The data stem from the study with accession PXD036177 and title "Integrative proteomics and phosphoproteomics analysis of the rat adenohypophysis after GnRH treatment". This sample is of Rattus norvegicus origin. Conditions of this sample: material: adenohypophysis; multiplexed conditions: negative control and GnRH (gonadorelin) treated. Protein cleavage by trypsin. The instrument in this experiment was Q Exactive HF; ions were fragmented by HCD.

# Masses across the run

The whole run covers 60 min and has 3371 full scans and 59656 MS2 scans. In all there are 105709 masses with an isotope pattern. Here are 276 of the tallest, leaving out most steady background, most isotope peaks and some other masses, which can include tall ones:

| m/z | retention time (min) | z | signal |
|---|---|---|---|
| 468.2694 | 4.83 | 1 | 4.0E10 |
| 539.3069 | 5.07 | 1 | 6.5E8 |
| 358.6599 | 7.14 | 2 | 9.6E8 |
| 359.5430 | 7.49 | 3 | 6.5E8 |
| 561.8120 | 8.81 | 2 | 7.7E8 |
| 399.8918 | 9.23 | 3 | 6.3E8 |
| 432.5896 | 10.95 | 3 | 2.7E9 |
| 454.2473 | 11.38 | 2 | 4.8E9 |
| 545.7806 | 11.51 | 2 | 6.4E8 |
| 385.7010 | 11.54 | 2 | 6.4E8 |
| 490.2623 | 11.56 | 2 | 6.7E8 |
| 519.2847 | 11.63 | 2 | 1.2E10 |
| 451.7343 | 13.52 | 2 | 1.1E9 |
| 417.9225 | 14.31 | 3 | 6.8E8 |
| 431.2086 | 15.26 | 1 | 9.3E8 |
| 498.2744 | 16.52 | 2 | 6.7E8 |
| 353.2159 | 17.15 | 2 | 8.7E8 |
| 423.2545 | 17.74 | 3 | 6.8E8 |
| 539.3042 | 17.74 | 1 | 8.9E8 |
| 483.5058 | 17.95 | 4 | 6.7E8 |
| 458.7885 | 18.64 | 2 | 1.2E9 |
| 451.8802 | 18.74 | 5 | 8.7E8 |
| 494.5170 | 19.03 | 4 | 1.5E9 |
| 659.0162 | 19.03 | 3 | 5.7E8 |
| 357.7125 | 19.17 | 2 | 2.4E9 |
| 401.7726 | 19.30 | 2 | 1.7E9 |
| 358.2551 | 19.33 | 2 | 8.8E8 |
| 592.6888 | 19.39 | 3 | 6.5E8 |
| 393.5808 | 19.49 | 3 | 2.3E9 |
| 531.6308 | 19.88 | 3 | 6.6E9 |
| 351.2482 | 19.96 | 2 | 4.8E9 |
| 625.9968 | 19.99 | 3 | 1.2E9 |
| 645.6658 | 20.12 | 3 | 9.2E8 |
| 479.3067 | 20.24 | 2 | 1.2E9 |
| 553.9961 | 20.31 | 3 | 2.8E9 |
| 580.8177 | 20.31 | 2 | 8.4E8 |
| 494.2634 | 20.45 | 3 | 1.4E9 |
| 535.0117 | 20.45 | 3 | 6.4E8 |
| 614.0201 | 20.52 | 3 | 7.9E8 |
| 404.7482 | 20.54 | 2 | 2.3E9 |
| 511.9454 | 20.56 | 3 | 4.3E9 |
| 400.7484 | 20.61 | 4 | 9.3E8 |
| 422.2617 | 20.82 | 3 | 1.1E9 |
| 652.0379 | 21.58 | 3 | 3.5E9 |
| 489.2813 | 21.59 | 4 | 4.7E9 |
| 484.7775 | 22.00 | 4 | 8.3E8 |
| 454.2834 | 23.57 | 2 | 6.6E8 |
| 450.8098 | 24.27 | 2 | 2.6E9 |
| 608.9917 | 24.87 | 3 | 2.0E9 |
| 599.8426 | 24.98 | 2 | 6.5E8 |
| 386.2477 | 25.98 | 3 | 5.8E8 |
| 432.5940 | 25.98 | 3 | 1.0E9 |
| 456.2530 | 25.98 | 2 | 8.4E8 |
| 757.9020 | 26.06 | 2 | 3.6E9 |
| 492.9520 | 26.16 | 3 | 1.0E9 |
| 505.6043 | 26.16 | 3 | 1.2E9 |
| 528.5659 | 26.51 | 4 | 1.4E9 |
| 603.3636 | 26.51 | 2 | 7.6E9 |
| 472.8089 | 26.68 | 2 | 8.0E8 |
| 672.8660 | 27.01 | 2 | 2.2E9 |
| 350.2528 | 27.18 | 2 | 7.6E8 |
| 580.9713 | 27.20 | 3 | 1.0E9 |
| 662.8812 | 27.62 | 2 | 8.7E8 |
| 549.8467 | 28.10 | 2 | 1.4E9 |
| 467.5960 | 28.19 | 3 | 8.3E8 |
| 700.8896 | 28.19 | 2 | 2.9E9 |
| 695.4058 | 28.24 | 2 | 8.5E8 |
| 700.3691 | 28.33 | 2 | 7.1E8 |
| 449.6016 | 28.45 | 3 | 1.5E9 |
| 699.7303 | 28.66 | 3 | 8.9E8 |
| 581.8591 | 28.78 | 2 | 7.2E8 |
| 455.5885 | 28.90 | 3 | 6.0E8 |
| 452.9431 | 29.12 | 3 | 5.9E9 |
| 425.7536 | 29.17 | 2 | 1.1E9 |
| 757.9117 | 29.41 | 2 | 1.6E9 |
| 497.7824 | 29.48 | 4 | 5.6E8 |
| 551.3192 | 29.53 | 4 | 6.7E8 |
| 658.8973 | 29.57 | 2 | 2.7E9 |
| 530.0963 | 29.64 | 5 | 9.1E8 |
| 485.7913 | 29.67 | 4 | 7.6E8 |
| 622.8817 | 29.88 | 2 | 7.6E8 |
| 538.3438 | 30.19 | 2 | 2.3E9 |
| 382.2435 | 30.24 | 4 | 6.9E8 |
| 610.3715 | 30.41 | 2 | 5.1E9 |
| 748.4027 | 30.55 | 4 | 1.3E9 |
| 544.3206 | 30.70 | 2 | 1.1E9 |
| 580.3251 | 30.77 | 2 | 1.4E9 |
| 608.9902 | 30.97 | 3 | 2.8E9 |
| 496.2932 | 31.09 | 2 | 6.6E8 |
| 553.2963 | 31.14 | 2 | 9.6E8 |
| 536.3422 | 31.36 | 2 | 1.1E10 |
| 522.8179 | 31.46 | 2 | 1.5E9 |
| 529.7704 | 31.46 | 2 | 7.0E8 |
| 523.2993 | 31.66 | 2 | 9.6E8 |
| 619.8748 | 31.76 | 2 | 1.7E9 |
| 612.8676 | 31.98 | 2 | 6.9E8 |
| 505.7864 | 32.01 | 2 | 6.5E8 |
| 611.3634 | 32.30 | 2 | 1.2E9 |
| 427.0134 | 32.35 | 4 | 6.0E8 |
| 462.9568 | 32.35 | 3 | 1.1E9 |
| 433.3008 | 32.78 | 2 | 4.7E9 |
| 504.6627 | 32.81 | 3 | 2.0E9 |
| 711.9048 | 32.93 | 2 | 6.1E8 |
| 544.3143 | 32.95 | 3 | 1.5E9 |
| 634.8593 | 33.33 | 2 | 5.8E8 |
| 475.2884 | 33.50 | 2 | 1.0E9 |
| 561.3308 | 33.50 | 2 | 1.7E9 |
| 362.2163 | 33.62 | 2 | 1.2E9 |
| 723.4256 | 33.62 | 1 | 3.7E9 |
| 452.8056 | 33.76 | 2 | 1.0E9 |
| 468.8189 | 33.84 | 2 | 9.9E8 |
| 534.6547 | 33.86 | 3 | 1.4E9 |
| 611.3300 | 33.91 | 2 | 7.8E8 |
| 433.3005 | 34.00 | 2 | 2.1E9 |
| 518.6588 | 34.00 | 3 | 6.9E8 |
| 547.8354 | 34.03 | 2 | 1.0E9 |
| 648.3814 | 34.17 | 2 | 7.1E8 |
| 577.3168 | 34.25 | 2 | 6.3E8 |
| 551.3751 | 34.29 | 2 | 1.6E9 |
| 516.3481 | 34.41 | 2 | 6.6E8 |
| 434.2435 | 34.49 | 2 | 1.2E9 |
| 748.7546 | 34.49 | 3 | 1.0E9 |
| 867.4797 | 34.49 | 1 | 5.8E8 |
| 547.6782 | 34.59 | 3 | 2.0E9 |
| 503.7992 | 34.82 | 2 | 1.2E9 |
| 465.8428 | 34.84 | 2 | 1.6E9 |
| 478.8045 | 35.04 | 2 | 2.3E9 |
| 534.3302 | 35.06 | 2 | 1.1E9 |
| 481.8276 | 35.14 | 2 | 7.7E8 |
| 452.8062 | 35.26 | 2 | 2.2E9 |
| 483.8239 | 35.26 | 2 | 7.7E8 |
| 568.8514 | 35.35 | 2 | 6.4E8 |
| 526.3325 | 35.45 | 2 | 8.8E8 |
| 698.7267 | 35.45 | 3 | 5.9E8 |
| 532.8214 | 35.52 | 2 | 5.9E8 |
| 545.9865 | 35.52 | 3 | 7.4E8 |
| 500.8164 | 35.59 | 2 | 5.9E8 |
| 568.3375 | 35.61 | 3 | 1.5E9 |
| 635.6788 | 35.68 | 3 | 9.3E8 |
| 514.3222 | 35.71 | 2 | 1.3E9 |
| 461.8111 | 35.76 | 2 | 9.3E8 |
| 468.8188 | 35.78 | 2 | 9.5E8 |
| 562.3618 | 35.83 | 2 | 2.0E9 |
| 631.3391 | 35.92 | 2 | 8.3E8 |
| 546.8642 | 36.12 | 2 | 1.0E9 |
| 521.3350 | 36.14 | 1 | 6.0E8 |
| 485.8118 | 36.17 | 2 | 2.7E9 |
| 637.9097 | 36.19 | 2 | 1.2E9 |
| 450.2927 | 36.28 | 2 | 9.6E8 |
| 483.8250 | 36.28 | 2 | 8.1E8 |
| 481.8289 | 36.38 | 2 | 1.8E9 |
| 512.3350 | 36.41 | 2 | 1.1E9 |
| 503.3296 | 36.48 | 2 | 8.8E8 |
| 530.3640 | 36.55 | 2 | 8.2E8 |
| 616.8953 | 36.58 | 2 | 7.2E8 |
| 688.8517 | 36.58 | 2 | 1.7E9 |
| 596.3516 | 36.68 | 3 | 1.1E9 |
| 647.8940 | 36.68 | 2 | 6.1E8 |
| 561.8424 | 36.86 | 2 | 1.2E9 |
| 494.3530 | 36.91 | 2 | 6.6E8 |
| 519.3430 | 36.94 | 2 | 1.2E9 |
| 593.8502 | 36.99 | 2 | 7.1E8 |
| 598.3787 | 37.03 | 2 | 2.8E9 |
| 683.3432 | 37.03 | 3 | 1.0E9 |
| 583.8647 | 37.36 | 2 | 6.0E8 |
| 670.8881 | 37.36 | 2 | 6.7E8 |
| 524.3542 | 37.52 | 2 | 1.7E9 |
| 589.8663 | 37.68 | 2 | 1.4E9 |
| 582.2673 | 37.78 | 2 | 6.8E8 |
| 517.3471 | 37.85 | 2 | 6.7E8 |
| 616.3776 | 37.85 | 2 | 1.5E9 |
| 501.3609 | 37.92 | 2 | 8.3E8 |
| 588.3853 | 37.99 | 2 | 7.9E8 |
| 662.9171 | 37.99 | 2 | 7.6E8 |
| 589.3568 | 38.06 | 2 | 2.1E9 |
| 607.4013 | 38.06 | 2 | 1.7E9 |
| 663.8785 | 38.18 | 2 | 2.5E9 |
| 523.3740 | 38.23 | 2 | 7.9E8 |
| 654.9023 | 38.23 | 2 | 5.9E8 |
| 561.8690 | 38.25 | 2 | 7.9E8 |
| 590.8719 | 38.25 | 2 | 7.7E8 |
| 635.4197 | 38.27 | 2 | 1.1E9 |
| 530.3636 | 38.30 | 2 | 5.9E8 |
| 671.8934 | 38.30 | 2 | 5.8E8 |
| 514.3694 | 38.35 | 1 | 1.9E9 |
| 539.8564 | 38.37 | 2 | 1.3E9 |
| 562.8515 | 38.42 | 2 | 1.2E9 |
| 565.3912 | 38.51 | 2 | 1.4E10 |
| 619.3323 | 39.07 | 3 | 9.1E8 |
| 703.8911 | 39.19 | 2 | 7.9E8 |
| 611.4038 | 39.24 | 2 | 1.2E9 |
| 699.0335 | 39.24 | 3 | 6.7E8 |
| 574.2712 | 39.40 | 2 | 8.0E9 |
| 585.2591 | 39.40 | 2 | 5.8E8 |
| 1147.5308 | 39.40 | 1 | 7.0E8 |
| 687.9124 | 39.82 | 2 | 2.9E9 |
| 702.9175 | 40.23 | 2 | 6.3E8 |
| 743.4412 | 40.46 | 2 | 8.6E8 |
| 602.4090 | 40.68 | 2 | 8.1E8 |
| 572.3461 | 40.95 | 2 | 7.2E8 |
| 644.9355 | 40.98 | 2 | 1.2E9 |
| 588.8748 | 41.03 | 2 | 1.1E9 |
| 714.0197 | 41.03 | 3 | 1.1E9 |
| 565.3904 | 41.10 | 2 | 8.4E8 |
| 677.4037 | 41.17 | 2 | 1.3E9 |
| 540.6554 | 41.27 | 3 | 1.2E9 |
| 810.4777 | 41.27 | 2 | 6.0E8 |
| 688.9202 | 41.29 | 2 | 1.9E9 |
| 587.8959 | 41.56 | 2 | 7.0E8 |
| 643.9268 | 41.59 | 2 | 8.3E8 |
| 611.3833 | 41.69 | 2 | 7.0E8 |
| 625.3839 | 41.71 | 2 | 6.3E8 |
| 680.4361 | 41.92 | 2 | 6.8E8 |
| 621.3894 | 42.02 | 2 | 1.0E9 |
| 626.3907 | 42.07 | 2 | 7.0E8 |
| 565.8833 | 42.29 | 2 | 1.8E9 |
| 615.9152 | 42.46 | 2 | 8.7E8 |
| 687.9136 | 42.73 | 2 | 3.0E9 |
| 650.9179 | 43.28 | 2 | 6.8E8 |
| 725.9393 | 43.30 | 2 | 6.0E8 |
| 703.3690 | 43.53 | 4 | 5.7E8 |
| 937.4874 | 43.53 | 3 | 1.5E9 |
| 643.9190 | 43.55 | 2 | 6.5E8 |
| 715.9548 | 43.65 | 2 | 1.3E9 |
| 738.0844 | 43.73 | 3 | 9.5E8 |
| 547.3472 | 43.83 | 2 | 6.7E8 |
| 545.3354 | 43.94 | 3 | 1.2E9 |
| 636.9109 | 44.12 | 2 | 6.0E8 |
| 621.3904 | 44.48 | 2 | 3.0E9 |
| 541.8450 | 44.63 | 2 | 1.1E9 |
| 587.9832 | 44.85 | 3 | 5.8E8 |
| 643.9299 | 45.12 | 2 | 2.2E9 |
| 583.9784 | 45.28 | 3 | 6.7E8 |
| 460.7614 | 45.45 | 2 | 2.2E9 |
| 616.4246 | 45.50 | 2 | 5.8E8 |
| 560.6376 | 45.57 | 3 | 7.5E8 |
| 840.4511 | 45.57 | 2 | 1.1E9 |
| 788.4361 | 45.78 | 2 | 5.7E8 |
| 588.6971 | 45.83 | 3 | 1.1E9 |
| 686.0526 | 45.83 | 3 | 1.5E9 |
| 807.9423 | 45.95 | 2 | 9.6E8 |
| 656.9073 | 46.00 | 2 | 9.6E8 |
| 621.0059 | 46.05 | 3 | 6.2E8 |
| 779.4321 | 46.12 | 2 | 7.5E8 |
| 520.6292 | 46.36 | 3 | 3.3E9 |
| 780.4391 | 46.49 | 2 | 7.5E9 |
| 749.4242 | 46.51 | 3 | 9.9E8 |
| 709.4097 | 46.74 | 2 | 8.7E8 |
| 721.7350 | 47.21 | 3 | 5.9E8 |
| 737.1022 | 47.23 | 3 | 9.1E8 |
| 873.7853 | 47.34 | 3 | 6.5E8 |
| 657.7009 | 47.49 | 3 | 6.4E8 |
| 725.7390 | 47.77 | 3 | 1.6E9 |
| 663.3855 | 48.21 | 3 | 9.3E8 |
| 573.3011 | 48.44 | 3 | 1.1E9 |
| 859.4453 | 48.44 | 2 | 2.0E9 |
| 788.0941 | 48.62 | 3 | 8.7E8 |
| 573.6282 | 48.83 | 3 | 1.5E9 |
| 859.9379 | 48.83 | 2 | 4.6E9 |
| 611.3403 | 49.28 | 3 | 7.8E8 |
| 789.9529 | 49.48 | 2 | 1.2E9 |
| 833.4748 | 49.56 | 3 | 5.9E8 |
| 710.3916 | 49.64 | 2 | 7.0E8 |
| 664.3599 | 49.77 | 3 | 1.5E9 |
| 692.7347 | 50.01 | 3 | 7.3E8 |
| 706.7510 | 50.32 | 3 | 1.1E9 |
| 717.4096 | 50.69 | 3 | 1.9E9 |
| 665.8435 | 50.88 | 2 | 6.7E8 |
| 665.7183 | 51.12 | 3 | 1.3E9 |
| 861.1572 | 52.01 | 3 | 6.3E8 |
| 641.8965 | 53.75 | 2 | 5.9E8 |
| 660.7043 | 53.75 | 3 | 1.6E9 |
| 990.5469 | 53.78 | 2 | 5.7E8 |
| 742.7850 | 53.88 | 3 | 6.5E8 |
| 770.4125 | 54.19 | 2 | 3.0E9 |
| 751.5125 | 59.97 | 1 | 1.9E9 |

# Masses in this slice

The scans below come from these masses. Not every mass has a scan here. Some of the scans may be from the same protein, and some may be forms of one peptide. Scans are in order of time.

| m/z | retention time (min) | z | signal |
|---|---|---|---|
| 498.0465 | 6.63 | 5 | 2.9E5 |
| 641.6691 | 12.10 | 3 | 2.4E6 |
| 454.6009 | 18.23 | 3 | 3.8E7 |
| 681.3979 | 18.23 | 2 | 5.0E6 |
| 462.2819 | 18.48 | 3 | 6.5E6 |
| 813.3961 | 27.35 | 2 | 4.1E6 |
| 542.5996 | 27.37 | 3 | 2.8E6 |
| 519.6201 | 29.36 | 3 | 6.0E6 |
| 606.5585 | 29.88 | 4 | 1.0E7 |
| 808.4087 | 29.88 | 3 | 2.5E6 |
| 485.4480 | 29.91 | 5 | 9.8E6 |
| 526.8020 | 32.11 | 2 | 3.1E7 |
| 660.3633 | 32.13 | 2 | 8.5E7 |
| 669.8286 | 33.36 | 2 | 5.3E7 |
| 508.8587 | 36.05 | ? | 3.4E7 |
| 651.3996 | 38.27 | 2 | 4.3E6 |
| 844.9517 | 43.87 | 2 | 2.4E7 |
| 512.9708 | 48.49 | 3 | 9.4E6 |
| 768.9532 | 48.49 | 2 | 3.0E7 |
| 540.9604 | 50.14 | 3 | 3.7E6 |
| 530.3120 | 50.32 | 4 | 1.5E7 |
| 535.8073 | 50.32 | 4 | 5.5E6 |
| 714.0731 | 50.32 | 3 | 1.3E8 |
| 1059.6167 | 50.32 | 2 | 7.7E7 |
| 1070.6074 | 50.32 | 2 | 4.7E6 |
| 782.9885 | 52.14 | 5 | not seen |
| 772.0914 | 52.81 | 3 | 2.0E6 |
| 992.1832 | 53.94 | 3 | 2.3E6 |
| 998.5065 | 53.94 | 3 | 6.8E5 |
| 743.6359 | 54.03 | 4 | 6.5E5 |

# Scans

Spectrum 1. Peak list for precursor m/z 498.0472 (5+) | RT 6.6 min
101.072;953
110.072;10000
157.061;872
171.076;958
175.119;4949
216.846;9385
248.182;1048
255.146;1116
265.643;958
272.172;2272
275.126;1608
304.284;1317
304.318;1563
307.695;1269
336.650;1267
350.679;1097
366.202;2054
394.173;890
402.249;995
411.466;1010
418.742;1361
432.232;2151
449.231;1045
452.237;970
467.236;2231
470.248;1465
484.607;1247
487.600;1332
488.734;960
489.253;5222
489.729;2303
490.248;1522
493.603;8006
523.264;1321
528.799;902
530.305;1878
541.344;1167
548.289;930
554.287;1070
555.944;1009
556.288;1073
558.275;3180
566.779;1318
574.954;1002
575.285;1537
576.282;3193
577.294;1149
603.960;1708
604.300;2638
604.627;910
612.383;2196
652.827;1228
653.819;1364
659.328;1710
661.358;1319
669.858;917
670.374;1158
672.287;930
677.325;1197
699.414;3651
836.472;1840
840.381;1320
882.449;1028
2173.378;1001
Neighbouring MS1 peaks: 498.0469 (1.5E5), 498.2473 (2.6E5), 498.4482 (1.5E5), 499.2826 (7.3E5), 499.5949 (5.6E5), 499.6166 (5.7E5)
Interpreted peaks: no assignments
Match: none found

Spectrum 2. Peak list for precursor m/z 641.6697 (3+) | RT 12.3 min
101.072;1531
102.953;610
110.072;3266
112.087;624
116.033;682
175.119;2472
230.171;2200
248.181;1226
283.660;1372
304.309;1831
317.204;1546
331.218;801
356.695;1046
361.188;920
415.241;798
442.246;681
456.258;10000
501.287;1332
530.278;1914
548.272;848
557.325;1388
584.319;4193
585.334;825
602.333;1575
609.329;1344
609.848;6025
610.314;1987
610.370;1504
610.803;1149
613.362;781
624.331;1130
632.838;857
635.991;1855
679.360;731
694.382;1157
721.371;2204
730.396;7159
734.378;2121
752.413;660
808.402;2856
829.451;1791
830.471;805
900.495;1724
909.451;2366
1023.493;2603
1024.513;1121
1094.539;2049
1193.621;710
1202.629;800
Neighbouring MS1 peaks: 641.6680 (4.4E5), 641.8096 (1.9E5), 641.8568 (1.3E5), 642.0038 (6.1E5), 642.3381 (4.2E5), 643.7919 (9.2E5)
Interpreted peaks: 175.119: y(1) +R, 456.258: y(4) +PPS, 584.319: y(5) +Q, 721.371: y(6) +H, 361.188: y(6)++, 808.402: y(7) +S, 909.451: y(8) +T, 1023.493: y(9) +N, 1094.539: y(10) +A, 1193.621: y(11) +V, 317.204: b(1) +[TMT6plex]-S, 501.287: b(3) +PS, 602.333: b(4) +T, 730.396: b(5) +Q, 829.451: b(6) +V, 900.495: b(7) +A, 1202.629: b(10) +NTS, 734.378: b(12)++ +HQ, 283.660: y(5)-H2O++, 635.991: p-NH3+++, 101.072: imm(Q), 110.072: imm(H), 112.087: imm(R-NH3), 230.171: intact tag
Match: [TMT6plex]-SPSTQVANTSHQPPSR, high
Protein: NEDD4-binding protein 1 (N4bp1, D3ZT79)

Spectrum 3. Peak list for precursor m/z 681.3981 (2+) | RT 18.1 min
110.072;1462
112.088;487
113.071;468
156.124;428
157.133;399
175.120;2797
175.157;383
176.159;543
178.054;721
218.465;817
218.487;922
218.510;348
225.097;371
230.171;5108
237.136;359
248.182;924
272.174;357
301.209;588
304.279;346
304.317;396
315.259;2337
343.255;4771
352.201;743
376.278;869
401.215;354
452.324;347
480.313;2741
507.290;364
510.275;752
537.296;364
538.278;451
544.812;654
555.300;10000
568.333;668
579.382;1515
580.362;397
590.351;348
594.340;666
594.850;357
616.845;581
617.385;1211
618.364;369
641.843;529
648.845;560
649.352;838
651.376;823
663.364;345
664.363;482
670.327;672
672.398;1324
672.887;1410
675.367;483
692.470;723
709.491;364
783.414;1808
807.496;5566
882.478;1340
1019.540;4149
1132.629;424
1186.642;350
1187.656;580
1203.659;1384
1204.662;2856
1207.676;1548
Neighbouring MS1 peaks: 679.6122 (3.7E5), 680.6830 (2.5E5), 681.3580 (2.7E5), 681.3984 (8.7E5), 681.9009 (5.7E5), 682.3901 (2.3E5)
Interpreted peaks: 175.120: y(1) +R, 555.300: y(5), 670.327: y(6) +D, 783.414: y(7) +I, 882.478: y(8) +V, 1019.540: y(9) +H, 510.275: y(9)++, 343.255: b(1) +[TMT6plex]-I, 480.313: b(2) +H, 579.382: b(3) +V, 692.470: b(4) +I, 807.496: b(5) +D, 544.812: b(8)++ +HSG, 594.340: b(9)++ +V, 401.215: y(4)-NH3, 537.296: y(5)-H2O, 538.278: y(5)-NH3, 507.290: b(7)-H2O++, 315.259: a(1), 452.324: a(2), 672.398: p-H2O++, 672.887: p-NH3++, 225.097: int HS, 237.136: int HV, 110.072: imm(H), 112.088: imm(R-NH3), 230.171: intact tag
Match: [TMT6plex]-IHVIDHSGVR, high
Protein: Tubulin-folding cofactor B (Tbcb, Q1RP74)

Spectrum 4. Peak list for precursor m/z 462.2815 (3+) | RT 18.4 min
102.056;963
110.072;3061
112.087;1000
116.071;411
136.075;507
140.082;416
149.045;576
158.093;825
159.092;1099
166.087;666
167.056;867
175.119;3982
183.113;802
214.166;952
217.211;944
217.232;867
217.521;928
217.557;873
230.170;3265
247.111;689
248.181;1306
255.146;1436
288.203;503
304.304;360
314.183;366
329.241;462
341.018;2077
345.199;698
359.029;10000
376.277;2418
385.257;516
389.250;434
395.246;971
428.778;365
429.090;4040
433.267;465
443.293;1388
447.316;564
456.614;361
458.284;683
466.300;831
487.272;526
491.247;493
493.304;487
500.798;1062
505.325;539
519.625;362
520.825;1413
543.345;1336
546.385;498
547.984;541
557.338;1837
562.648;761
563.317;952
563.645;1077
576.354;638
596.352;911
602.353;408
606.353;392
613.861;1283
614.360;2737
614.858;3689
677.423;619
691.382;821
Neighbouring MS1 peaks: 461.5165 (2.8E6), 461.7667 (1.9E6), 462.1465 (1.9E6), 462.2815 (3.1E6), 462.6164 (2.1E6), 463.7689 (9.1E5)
Interpreted peaks: 175.119: y(1) +R, 385.257: y(3) +LP, 596.352: y(6) +PGG, 520.825: y(8)++ +SK[TMT6plex], 345.199: b(1) +[TMT6plex]-D, 395.246: b(3)++ +SK[TMT6plex], 500.798: b(6)++ +PGG, 557.338: b(7)++ +L, 158.093: y(1)-NH3, 255.146: y(2)-NH3, 112.087: imm(R-NH3), 230.170: intact tag
Match: [TMT6plex]-DSK[TMT6plex]PGGLPR, fairly high
Protein: Phosphoinositide phospholipase C (Plcl2, F1M324)

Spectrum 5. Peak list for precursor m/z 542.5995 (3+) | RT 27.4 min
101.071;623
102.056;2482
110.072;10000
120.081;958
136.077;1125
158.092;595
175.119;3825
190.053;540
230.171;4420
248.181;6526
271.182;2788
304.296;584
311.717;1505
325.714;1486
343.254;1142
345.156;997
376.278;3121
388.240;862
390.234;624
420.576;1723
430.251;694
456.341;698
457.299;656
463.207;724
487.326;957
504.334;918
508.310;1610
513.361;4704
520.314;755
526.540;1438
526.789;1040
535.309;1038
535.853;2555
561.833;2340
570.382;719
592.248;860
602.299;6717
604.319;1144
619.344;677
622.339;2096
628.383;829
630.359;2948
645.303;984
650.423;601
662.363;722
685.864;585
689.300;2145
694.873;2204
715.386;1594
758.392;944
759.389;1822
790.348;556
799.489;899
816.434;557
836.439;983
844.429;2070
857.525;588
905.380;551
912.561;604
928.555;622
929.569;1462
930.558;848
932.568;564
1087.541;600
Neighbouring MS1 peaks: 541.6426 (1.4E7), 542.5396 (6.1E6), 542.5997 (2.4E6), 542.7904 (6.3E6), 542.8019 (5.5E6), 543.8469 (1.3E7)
Interpreted peaks: 175.119: y(1) +R, 463.207: y(3) +QC[Carbamidomethyl], 592.248: y(4) +E, 689.300: y(5) +P, 345.156: y(5)++, 790.348: y(6) +T, 905.380: y(7) +D, 388.240: b(2) +[TMT6plex]-SA, 535.309: b(3) +F, 622.339: b(4) +S, 836.439: b(6) +VD, 158.092: y(1)-NH3, 604.319: b(4)-H2O, 101.071: imm(Q), 102.056: imm(E), 120.081: imm(F), 230.171: intact tag
Match: [TMT6plex]-SAFSVDTPEQC[Carbamidomethyl]R, high
Protein: Gem-associated protein 5 (Gemin5, D3ZGD0)

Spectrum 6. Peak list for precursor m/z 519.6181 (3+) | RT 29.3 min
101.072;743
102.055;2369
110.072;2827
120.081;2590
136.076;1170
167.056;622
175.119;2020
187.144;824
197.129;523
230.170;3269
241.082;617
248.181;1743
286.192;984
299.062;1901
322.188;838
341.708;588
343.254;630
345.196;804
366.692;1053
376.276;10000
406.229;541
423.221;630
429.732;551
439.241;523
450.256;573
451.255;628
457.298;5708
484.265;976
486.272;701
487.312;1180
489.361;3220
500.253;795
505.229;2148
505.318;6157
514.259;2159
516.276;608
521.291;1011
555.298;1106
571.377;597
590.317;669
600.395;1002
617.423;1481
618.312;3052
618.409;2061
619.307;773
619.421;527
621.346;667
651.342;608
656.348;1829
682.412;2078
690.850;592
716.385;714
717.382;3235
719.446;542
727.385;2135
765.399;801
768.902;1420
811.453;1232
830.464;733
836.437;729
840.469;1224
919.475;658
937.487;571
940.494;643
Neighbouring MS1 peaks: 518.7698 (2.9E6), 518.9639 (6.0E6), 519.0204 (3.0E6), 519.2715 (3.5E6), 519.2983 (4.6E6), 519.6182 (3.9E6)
Interpreted peaks: 175.119: y(1) +R, 484.265: y(4) +THA, 555.298: y(5) +A, 656.348: y(6) +T, 727.385: y(7) +A, 840.469: y(8) +L, 345.196: b(1) +[TMT6plex]-D, 505.229: b(2) +C[Carbamidomethyl], 618.312: b(3) +L, 717.382: b(4) +V, 830.464: b(5) +L, 590.317: a(3), 486.272: int C[Carbamidomethyl]LVL, 110.072: imm(H), 230.170: intact tag
Match: [TMT6plex]-DC[Carbamidomethyl]LVLATATHAR, high
Protein: Gem-associated protein 5 (Gemin5, D3ZGD0)
Likely also present: [TMT6plex]-LGGPQEEQIK[TMT6plex] (3+), giving 376.276: y(1), 457.298: b(3), 489.361: y(2), 617.423: y(3), 682.412: b(5), 811.453: b(6), 940.494: b(7)

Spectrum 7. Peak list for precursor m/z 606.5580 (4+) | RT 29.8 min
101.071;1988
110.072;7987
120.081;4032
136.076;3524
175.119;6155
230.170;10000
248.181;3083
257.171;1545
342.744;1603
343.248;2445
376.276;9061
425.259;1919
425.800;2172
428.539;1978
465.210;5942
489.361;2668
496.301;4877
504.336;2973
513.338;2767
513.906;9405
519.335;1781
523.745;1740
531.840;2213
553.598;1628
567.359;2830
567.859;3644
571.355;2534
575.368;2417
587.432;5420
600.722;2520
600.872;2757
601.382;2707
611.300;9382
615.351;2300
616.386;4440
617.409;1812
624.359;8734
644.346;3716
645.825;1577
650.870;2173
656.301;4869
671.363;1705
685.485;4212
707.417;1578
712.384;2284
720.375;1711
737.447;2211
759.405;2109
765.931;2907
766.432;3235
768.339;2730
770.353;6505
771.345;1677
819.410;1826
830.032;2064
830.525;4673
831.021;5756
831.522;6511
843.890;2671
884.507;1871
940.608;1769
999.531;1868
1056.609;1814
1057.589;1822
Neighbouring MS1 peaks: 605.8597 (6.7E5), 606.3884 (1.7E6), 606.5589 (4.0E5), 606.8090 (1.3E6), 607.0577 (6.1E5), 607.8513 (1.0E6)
Interpreted peaks: 175.119: y(1) +R, 425.259: y(3) +HL, 496.301: y(4) +A, 624.359: y(5) +Q, 737.447: y(6) +I, 884.507: y(7) +F, 999.531: y(8) +D, 611.300: b(3) +[TMT6plex]-EHD, 656.301: b(8)++, 770.353: b(10)++ +LD, 513.906: b(10)+++, 843.890: b(11)++ +F, 101.071: imm(Q), 110.072: imm(H), 120.081: imm(F), 136.076: imm(Y), 230.170: intact tag
Match: [TMT6plex]-EHDYRDEHLDFIQAHLR, high
Protein: Cytoplasmic dynein 1 light intermediate chain 2 (Dync1li2, Q62698)

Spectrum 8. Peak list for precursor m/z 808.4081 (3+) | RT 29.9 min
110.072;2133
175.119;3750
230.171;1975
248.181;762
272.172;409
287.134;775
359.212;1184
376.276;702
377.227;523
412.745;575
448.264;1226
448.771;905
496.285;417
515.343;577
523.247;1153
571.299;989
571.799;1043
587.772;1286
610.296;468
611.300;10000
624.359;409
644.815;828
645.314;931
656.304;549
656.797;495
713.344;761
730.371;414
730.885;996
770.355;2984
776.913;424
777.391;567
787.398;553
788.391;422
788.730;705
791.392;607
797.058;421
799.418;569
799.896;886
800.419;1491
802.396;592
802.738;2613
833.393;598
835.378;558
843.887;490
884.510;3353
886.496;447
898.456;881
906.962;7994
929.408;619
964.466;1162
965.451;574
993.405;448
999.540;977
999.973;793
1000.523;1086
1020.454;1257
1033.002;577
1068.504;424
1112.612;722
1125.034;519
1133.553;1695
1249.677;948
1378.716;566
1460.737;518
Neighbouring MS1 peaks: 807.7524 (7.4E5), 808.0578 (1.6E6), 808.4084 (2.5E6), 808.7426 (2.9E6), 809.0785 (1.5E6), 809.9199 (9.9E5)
Same neutral mass as scan 7, in a different charge state and at about the same time. Shared peaks include that scan's b(3), b(8)++, b(10)++, b(11)++, y(1), y(5), y(7) and y(8).
Interpreted peaks: 175.119: y(1) +R, 624.359: y(5), 884.510: y(7) +FI, 999.540: y(8) +D, 1112.612: y(9) +L, 1249.677: y(10) +H, 1378.716: y(11) +E, 906.962: y(14)++ +YRD, 1033.002: y(16)++ +HD, 359.212: b(1) +[TMT6plex]-E, 611.300: b(3) +HD, 523.247: b(6)++ +YRD, 587.772: b(7)++ +E, 656.304: b(8)++ +H, 770.355: b(10)++ +LD, 843.887: b(11)++ +F, 964.466: b(13)++ +IQ, 999.973: b(14)++ +A, 1068.504: b(15)++ +H, 1125.034: b(16)++ +L, 898.456: y(14)-NH3++, 835.378: b(11)-NH3++, 802.396: p-H2O+++, 802.738: p-NH3+++, 110.072: imm(H), 230.171: intact tag
Match: [TMT6plex]-EHDYRDEHLDFIQAHLR, high
Protein: Cytoplasmic dynein 1 light intermediate chain 2 (Dync1li2, Q62698)

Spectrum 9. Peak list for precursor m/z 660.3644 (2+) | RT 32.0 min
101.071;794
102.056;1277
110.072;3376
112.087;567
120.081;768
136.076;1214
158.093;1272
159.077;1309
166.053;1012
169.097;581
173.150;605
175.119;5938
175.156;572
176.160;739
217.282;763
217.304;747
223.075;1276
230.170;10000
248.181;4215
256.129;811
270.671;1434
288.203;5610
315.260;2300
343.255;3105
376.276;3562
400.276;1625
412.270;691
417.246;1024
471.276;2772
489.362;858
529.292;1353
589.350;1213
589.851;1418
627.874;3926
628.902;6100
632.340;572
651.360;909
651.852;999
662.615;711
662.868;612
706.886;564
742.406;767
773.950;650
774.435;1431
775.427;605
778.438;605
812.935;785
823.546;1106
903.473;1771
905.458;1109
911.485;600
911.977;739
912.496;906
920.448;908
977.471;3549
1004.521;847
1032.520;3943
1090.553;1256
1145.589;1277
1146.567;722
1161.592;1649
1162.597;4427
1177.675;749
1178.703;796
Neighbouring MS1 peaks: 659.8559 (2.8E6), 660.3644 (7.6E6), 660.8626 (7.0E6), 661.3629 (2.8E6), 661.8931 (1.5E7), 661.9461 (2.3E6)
Interpreted peaks: 175.119: y(1) +R, 288.203: y(2) +L, 417.246: y(3) +E, 920.448: y(7), 977.471: y(8) +G, 343.255: b(1) +[TMT6plex]-L, 400.276: b(2) +G, 774.435: b(5) +PYN, 903.473: b(6) +E, 1032.520: b(7) +E, 158.093: y(1)-NH3, 315.260: a(1), 1004.521: a(7), 651.360: p-H2O++, 651.852: p-NH3++, 102.056: imm(E), 112.087: imm(R-NH3), 136.076: imm(Y), 230.170: intact tag
Match: [TMT6plex]-LGPYNEELR, high
Protein: Tubulin-folding cofactor B (Tbcb, Q1RP74)

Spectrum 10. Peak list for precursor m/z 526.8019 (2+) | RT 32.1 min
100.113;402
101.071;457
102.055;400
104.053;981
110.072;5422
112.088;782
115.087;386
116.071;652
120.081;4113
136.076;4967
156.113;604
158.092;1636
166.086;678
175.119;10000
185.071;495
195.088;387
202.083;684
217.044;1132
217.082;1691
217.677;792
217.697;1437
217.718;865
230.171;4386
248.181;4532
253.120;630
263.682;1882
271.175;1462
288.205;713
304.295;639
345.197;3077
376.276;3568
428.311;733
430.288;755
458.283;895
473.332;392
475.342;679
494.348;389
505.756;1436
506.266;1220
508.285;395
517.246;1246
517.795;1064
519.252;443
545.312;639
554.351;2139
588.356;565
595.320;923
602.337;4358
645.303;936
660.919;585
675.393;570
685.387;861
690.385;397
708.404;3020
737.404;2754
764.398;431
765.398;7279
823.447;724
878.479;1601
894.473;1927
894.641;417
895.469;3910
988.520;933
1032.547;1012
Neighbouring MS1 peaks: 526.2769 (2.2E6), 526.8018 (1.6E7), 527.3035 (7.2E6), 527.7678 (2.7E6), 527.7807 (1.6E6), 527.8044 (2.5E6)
Interpreted peaks: 175.119: y(1) +R, 288.205: y(2) +I, 508.285: y(4) +GY, 595.320: y(5) +S, 708.404: y(6) +L, 345.197: b(1) +[TMT6plex]-D, 458.283: b(2) +L, 545.312: b(3) +S, 602.337: b(4) +G, 765.398: b(5) +Y, 878.479: b(6) +I, 158.092: y(1)-NH3, 271.175: y(2)-NH3, 430.288: a(2), 737.404: a(5), 517.795: p-H2O++, 112.088: imm(R-NH3), 136.076: imm(Y), 230.171: intact tag
Match: [TMT6plex]-DLSGYIR, high
Protein: Lysozyme C-1 (Lyz1, P00697) (or a close relative)

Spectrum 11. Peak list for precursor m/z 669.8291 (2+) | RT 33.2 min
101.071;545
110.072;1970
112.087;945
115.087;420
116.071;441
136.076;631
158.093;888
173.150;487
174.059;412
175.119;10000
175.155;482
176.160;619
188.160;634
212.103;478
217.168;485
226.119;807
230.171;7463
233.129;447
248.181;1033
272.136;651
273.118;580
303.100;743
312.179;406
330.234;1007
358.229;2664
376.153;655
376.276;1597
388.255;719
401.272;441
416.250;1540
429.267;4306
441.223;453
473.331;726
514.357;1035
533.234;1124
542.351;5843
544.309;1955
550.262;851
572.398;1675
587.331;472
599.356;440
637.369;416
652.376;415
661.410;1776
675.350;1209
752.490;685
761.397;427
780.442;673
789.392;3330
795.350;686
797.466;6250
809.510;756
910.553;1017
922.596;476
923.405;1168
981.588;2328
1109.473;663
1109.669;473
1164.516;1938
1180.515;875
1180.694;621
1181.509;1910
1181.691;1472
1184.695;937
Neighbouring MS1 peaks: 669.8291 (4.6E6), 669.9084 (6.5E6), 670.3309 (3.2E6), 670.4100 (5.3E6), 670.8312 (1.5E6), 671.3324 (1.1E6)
Interpreted peaks: 175.119: y(1) +R, 550.262: y(4) +PYD, 795.350: y(6) +MN, 923.405: y(7) +Q, 416.250: b(1) +[TMT6plex]-W, 544.309: b(2) +Q, 675.350: b(3) +M, 789.392: b(4) +N, 158.093: y(1)-NH3, 272.136: y(2)-H2O, 273.118: y(2)-NH3, 533.234: y(4)-NH3, 388.255: a(1), 761.397: a(4), 376.153: int PYD, 101.071: imm(Q), 112.087: imm(R-NH3), 136.076: imm(Y), 230.171: intact tag
Match: [TMT6plex]-WQMNPYDR, high
Protein: ATP-dependent RNA helicase DDX1 (Ddx1, Q641Y8)
Likely also present: [TMT6plex]-QAIPIGLQNR (2+), giving 429.267: b(2), 542.351: b(3), 587.331: y(5), 752.490: b(5), 797.466: y(7), 809.510: b(6), 910.553: y(8), 922.596: b(7), 981.588: y(9)

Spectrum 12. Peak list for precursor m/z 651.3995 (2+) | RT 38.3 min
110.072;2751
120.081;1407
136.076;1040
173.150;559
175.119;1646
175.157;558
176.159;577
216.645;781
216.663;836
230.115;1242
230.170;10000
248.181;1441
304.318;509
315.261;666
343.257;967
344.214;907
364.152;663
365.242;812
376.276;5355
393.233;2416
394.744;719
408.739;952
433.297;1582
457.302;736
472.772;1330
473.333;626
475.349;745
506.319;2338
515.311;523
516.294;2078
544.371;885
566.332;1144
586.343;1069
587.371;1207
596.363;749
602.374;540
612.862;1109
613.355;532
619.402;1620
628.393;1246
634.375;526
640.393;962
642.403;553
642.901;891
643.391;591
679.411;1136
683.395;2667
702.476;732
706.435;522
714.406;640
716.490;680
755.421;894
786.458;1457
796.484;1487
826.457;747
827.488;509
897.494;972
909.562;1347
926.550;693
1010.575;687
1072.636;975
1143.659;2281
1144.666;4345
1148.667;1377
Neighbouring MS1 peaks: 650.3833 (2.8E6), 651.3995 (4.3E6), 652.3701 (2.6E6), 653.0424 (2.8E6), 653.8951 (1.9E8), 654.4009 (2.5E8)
Interpreted peaks: 376.276: y(1) +K[TMT6plex], 433.297: y(2) +G, 596.363: y(3) +Y, 683.395: y(4) +S, 796.484: y(5) +I, 909.562: y(6) +L, 393.233: b(1) +[TMT6plex]-Y, 506.319: b(2) +L, 619.402: b(3) +I, 706.435: b(4) +S, 365.242: a(1), 136.076: imm(Y), 230.170: intact tag
Match: [TMT6plex]-YLISYGK[TMT6plex], high
Protein: Phosphoinositide phospholipase C (Plcl2, F1M324)

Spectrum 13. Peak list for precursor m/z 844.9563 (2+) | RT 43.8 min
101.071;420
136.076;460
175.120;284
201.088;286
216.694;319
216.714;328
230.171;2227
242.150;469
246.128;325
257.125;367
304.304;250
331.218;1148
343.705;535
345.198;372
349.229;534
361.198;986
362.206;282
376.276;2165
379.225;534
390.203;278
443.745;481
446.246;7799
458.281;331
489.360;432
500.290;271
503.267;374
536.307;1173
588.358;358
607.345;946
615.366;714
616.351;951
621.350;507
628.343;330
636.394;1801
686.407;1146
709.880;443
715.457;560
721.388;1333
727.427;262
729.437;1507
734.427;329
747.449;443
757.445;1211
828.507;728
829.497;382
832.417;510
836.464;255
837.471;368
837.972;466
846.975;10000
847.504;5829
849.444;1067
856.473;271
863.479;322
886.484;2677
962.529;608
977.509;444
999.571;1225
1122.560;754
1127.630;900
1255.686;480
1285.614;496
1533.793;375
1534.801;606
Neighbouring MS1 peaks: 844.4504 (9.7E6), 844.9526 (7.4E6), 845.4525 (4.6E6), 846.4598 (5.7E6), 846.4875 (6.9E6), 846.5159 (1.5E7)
Interpreted peaks: no assignments
Match: no peptide assigned

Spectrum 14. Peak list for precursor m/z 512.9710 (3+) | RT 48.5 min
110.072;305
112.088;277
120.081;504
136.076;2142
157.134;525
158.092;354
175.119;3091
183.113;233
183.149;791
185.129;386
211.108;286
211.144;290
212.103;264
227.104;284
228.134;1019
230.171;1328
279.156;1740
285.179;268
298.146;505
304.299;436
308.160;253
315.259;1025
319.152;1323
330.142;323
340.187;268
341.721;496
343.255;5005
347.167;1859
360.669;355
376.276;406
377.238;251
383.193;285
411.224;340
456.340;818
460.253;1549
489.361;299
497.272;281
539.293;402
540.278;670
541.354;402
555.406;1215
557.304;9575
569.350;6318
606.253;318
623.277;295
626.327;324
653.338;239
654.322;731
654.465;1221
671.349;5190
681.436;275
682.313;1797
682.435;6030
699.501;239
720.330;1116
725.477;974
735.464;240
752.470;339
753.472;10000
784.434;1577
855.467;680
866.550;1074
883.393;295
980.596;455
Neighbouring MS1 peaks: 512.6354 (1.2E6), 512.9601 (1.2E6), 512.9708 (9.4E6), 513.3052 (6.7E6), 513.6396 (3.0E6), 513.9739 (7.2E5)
Interpreted peaks: 175.119: y(1) +R, 347.167: y(3) +GD, 460.253: y(4) +L, 557.304: y(5) +P, 279.156: y(5)++, 671.349: y(6) +N, 784.434: y(7) +I, 855.467: y(8) +A, 343.255: b(1) +[TMT6plex]-I, 569.350: b(3) +PE, 682.435: b(4) +L, 753.472: b(5) +A, 866.550: b(6) +I, 980.596: b(7) +N, 158.092: y(1)-NH3, 330.142: y(3)-NH3, 539.293: y(5)-H2O, 540.278: y(5)-NH3, 653.338: y(6)-H2O, 654.322: y(6)-NH3, 735.464: b(5)-H2O, 315.259: a(1), 541.354: a(3), 725.477: a(5), 157.134: int LA-CO, 183.149: int PL-CO, 185.129: int LA, 211.144: int PL, 212.103: int NP, 227.104: int PE, 228.134: int IN, 340.187: int PEL, 383.193: int PLGD, 411.224: int PELA, 112.088: imm(R-NH3), 230.171: intact tag
Match: [TMT6plex]-IPELAINPLGDR, high
Protein: Calcineurin B homologous protein 1 (Chp1, P61023)

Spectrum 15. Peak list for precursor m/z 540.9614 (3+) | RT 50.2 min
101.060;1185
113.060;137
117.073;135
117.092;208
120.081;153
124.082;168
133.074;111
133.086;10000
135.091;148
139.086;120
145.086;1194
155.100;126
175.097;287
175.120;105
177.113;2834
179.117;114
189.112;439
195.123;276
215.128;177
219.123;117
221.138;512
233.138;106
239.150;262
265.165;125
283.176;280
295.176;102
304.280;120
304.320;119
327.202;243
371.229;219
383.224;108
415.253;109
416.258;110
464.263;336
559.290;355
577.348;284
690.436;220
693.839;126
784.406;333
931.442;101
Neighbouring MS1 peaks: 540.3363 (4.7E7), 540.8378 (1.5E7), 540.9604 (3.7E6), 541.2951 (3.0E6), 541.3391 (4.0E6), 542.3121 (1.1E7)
Interpreted peaks: 175.120: y(1) +R, 464.263: y(4) +AAF, 577.348: y(5) +L, 690.436: y(6) +L, 559.290: b(3) +[TMT6plex]-VDD, 784.406: b(6) +PAG, 931.442: b(7) +M[Oxidation], 120.081: imm(F)
Match: [TMT6plex]-VDDPAGM[Oxidation]LLAAFR, fairly high
Protein: TAP binding protein (Tapbp, A0ABK0LGP5)

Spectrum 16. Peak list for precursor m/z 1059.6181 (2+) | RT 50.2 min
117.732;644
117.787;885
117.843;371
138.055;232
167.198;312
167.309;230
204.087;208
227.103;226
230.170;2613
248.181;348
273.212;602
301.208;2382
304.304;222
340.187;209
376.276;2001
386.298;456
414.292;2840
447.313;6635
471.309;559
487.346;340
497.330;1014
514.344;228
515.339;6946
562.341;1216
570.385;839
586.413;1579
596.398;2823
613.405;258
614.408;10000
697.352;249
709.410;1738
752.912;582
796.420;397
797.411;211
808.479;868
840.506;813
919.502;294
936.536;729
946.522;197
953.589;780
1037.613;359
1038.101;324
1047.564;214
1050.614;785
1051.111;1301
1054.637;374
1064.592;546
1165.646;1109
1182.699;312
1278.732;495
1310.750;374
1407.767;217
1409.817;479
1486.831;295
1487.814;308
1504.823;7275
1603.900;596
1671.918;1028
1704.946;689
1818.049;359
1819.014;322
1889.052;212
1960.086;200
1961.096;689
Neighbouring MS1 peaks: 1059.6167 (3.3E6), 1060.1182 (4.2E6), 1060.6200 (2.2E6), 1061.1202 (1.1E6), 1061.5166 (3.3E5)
Interpreted peaks: 376.276: y(1) +K[TMT6plex], 447.313: y(2) +A, 562.341: y(3) +D, 709.410: y(4) +F, 808.479: y(5) +V, 936.536: y(6) +Q, 1064.592: y(7) +Q, 1165.646: y(8) +T, 1278.732: y(9) +L, 1407.767: y(10) +E, 1504.823: y(11) +P, 752.912: y(11)++, 1603.900: y(12) +V, 1704.946: y(13) +T, 301.208: b(1) +[TMT6plex]-A, 414.292: b(2) +L, 515.339: b(3) +T, 614.408: b(4) +V, 840.506: b(6) +PE, 953.589: b(7) +L, 1054.637: b(8) +T, 1182.699: b(9) +Q, 1310.750: b(10) +Q, 1409.817: b(11) +V, 1671.918: b(13) +FD, 919.502: y(6)-NH3, 1047.564: y(7)-NH3, 1487.814: y(11)-NH3, 497.330: b(3)-H2O, 596.398: b(4)-H2O, 273.212: a(1), 386.298: a(2), 487.346: a(3), 586.413: a(4), 1050.614: p-H2O++, 1051.111: p-NH3++, 227.103: int PE, 340.187: int PEL, 697.352: int PELTQQ, 230.170: intact tag
Match: [TMT6plex]-ALTVPELTQQVFDAK[TMT6plex], high
Protein: Tubulin beta-5 chain (Tubb5, P69897)

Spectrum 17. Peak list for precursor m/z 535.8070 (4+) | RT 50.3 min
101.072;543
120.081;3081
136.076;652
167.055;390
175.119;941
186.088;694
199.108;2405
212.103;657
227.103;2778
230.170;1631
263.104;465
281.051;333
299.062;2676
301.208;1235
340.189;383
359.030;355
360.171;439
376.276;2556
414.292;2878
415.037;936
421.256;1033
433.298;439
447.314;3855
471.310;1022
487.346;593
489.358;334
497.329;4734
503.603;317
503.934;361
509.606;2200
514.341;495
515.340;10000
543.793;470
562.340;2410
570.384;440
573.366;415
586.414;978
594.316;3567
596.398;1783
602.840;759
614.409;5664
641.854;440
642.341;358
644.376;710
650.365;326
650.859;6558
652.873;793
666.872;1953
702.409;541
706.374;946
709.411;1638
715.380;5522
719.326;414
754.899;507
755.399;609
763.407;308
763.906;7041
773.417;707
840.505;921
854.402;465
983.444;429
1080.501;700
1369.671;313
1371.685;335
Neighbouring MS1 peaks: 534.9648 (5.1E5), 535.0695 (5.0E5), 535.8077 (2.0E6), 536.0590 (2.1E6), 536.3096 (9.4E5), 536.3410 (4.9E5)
Interpreted peaks: no assignments
Match: unidentified

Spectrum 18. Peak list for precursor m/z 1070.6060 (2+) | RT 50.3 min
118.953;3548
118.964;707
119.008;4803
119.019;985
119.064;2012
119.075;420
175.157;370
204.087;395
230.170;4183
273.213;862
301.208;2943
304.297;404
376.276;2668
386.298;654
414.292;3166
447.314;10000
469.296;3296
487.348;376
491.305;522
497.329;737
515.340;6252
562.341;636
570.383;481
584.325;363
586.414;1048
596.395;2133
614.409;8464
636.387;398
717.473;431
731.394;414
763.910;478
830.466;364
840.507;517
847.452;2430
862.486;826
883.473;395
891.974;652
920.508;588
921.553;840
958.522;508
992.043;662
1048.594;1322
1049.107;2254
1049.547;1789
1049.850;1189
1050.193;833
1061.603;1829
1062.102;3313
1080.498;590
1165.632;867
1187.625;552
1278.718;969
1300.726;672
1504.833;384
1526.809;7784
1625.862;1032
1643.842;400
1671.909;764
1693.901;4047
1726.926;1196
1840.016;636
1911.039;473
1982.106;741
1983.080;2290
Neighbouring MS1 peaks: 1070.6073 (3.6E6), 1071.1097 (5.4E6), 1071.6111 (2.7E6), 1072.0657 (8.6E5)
Against scan 16, this peptide measures about 21.98 Da heavier. The peaks in common include that scan's b(1), b(2), b(3), b(4), b(6), y(1) and y(2). Shifted by that mass: that scan's b(13) to 1693.901, y(3) to 584.325, y(4) to 731.394, y(5) to 830.466, y(6) to 958.522.
Interpreted peaks: 376.276: y(1) +K[TMT6plex], 447.314: y(2) +A, 584.325: y(3) +D[Cation:Na], 731.394: y(4) +F, 830.466: y(5) +V, 958.522: y(6) +Q, 1187.625: y(8) +TQ, 1300.726: y(9) +L, 1526.809: y(11) +PE, 763.910: y(11)++, 1625.862: y(12) +V, 1726.926: y(13) +T, 1840.016: y(14) +L, 920.508: y(14)++, 301.208: b(1) +[TMT6plex]-A, 414.292: b(2) +L, 515.340: b(3) +T, 614.409: b(4) +V, 840.507: b(6) +PE, 1693.901: b(13), 497.329: b(3)-H2O, 596.395: b(4)-H2O, 273.213: a(1), 386.298: a(2), 487.348: a(3), 586.414: a(4), 1061.603: p-H2O++, 1062.102: p-NH3++, 230.170: intact tag
Match: [TMT6plex]-ALTVPELTQQVFDAK[TMT6plex] and a sodium ion in place of a proton (+21.982 Da), position not fixed by the fragments, fairly high
Protein: Tubulin beta-5 chain (Tubb5, P69897)

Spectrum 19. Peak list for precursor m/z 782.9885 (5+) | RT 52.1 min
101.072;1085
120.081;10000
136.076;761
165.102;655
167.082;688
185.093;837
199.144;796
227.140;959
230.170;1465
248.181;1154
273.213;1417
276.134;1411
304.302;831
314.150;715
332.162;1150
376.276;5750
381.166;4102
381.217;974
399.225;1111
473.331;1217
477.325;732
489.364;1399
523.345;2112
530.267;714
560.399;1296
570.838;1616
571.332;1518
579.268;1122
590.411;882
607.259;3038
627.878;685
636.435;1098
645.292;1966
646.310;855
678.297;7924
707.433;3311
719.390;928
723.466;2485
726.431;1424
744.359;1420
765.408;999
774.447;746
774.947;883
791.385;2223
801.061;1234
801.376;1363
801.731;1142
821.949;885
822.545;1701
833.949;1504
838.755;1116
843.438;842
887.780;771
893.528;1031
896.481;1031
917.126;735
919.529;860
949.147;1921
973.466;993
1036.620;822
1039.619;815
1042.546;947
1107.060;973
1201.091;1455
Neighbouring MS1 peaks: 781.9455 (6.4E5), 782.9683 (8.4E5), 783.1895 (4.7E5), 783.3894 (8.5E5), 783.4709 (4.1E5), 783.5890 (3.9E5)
Interpreted peaks: no assignments
Match: no confident match

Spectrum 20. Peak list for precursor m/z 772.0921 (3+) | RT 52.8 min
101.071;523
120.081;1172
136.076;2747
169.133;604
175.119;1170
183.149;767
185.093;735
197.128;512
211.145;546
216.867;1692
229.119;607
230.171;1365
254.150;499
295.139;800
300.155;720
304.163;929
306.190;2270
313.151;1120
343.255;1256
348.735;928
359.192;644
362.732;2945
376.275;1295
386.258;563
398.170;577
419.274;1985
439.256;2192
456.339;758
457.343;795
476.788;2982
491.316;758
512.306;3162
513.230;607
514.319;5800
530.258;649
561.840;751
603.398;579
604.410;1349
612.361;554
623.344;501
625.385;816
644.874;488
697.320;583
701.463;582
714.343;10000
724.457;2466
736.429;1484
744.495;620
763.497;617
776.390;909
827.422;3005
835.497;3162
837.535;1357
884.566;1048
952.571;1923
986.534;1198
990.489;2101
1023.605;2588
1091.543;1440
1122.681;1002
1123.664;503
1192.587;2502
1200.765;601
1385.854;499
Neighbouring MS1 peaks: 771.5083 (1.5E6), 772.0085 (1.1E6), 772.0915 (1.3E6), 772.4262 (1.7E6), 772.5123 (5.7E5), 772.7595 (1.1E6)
Interpreted peaks: 175.119: y(1) +R, 304.163: y(2) +E, 530.258: y(4) +PE, 714.343: y(6) +PS, 827.422: y(7) +L, 990.489: y(8) +Y, 1091.543: y(9) +T, 1192.587: y(10) +T, 386.258: b(2) +[TMT6plex]-GV, 514.319: b(3) +Q, 724.457: b(5) +PL, 837.535: b(6) +L, 952.571: b(7) +D, 1023.605: b(8) +A, 1122.681: b(9) +V, 513.230: y(4)-NH3, 697.320: y(6)-NH3, 183.149: int PL-CO, 185.093: int PS, 211.145: int PL, 229.119: int LD, 300.155: int LDA, 439.256: int PLLD, 101.071: imm(Q), 136.076: imm(Y), 230.171: intact tag
Match: [TMT6plex]-GVQPLLDAVTTYLPSPEER, high
Protein: Ribosome-releasing factor 2, mitochondrial (Gfm2, Q5BJP6)

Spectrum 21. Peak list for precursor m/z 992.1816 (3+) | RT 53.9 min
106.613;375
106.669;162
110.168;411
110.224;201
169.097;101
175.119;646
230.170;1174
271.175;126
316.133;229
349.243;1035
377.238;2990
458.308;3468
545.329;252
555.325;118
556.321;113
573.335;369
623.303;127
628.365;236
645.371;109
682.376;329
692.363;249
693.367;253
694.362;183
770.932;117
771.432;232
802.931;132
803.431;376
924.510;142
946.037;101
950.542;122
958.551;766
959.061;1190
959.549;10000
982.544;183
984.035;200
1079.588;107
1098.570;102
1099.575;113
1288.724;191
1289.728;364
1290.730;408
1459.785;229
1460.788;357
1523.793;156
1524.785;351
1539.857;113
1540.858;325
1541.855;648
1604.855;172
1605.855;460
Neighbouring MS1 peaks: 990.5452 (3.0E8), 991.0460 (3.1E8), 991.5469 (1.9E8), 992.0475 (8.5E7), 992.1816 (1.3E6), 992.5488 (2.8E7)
Interpreted peaks: 175.119: y(1) +R, 1098.570: y(9), 377.238: b(1) +[TMT6plex]-F, 682.376: b(4) +AYA, 349.243: a(1), 230.170: intact tag, 1099.575: y(9) isotope
Match: [TMT6plex]-FAYAPPALEDAPSVASGPPPFGLEWR with an M+3 precursor, low
Protein: TAP binding protein (Tapbp, A0ABK0LGP5), if the peptide is right

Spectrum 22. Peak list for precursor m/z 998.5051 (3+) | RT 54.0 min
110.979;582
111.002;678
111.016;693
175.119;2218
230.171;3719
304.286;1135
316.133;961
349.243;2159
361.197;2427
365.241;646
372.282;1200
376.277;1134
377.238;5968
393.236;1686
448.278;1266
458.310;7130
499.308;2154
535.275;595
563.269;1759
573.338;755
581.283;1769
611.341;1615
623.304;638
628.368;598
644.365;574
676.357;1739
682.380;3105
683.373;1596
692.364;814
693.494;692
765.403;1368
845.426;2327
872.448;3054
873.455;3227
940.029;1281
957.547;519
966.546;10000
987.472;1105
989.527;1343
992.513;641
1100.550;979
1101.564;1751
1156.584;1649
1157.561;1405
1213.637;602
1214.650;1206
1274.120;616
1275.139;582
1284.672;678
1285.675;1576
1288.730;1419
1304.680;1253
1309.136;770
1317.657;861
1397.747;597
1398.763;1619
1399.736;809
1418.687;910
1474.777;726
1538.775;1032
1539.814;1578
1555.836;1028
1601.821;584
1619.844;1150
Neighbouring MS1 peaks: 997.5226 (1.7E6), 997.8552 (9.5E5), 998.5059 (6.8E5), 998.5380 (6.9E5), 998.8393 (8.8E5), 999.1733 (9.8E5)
Interpreted peaks: no assignments
Match: no confident match

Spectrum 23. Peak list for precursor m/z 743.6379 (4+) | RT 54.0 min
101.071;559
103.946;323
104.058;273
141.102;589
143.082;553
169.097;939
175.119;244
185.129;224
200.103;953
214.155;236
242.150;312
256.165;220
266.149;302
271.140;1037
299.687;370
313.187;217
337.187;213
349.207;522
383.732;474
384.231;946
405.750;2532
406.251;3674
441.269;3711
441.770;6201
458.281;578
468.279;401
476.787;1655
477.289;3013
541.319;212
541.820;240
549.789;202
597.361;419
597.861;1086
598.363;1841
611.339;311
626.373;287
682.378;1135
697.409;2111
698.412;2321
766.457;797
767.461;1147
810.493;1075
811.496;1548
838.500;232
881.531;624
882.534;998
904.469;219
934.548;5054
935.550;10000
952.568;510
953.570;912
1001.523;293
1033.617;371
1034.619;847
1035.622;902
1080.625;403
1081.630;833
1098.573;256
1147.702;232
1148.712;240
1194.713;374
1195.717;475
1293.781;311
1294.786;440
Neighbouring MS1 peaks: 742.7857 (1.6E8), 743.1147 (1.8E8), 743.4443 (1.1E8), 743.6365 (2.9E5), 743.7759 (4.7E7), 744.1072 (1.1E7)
Interpreted peaks: 175.119: y(1) +R, 904.469: y(7), 1001.523: y(8) +P, 1098.573: y(9) +P, 549.789: y(9)++, 611.339: b(3) +[TMT6plex]-FAY, 682.378: b(4) +A
Match: [TMT6plex]-FAYAPPALEDAPSVASGPPPFGLEWR, low
Protein: TAP binding protein (Tapbp, A0ABK0LGP5), if the peptide is right

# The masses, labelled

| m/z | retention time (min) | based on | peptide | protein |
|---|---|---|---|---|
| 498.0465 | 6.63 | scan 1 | unknown | - |
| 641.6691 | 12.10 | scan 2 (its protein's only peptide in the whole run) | [TMT6plex]-SPSTQVANTSHQPPSR | N4bp1 (rests on one peptide) |
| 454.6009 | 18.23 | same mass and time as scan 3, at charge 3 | [TMT6plex]-IHVIDHSGVR | Tbcb |
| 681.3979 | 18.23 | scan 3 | [TMT6plex]-IHVIDHSGVR | Tbcb |
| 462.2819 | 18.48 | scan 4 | [TMT6plex]-DSK[TMT6plex]PGGLPR | Plcl2 |
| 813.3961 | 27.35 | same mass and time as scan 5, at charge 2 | [TMT6plex]-SAFSVDTPEQC[Carbamidomethyl]R | Gemin5 |
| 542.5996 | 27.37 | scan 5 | [TMT6plex]-SAFSVDTPEQC[Carbamidomethyl]R | Gemin5 |
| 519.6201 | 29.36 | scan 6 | [TMT6plex]-DC[Carbamidomethyl]LVLATATHAR | Gemin5 |
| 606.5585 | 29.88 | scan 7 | [TMT6plex]-EHDYRDEHLDFIQAHLR | Dync1li2 |
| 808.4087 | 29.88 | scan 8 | [TMT6plex]-EHDYRDEHLDFIQAHLR | Dync1li2 |
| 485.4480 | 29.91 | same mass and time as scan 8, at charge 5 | [TMT6plex]-EHDYRDEHLDFIQAHLR | Dync1li2 |
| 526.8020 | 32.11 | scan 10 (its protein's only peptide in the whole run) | [TMT6plex]-DLSGYIR | Lyz1 (or a close relative) (rests on one peptide) |
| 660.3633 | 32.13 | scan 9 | [TMT6plex]-LGPYNEELR | Tbcb |
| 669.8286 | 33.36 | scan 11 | [TMT6plex]-WQMNPYDR | Ddx1 |
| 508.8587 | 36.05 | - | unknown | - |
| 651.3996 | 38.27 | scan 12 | [TMT6plex]-YLISYGK[TMT6plex] | Plcl2 |
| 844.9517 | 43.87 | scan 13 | unknown | - |
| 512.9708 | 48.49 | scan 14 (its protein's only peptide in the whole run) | [TMT6plex]-IPELAINPLGDR | Chp1 (rests on one peptide) |
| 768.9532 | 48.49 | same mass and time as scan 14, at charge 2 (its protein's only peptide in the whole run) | [TMT6plex]-IPELAINPLGDR | Chp1 (rests on one peptide) |
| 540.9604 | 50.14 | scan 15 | [TMT6plex]-VDDPAGM[Oxidation]LLAAFR | Tapbp |
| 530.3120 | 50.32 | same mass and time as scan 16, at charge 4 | [TMT6plex]-ALTVPELTQQVFDAK[TMT6plex] | Tubb5 |
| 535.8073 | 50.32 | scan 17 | unknown | - |
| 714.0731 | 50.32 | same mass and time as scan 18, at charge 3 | [TMT6plex]-ALTVPELTQQVFDAK[TMT6plex] with a sodium ion in place of a proton (+21.982 Da) (unlocalised) | Tubb5 |
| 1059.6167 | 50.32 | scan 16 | [TMT6plex]-ALTVPELTQQVFDAK[TMT6plex] | Tubb5 |
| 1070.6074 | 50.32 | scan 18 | [TMT6plex]-ALTVPELTQQVFDAK[TMT6plex] and a sodium ion in place of a proton (+21.982 Da), position not fixed by the fragments | Tubb5 |
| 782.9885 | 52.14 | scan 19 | unknown | - |
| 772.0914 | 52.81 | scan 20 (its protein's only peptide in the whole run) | [TMT6plex]-GVQPLLDAVTTYLPSPEER | Gfm2 (rests on one peptide) |
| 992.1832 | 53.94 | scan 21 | [TMT6plex]-FAYAPPALEDAPSVASGPPPFGLEWR with an M+3 precursor (uncertain) | Tapbp, if the peptide is right |
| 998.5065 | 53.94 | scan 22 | unknown | - |
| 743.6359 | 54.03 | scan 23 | [TMT6plex]-FAYAPPALEDAPSVASGPPPFGLEWR (uncertain) | Tapbp, if the peptide is right |

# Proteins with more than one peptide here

- Scans 3 and 9: 2 peptides of Tubulin-folding cofactor B (Tbcb, Q1RP74). These scans cover residues 85-94 and 130-138 of its 244 residues.
- Scans 4 and 12: 2 peptides of Phosphoinositide phospholipase C (Plcl2, F1M324). These scans cover residues 96-104 and 249-255 of its 1128 residues.
- Scans 5 and 6: 2 peptides of Gem-associated protein 5 (Gemin5, D3ZGD0). These scans cover residues 864-875 and 1166-1177 of its 1498 residues.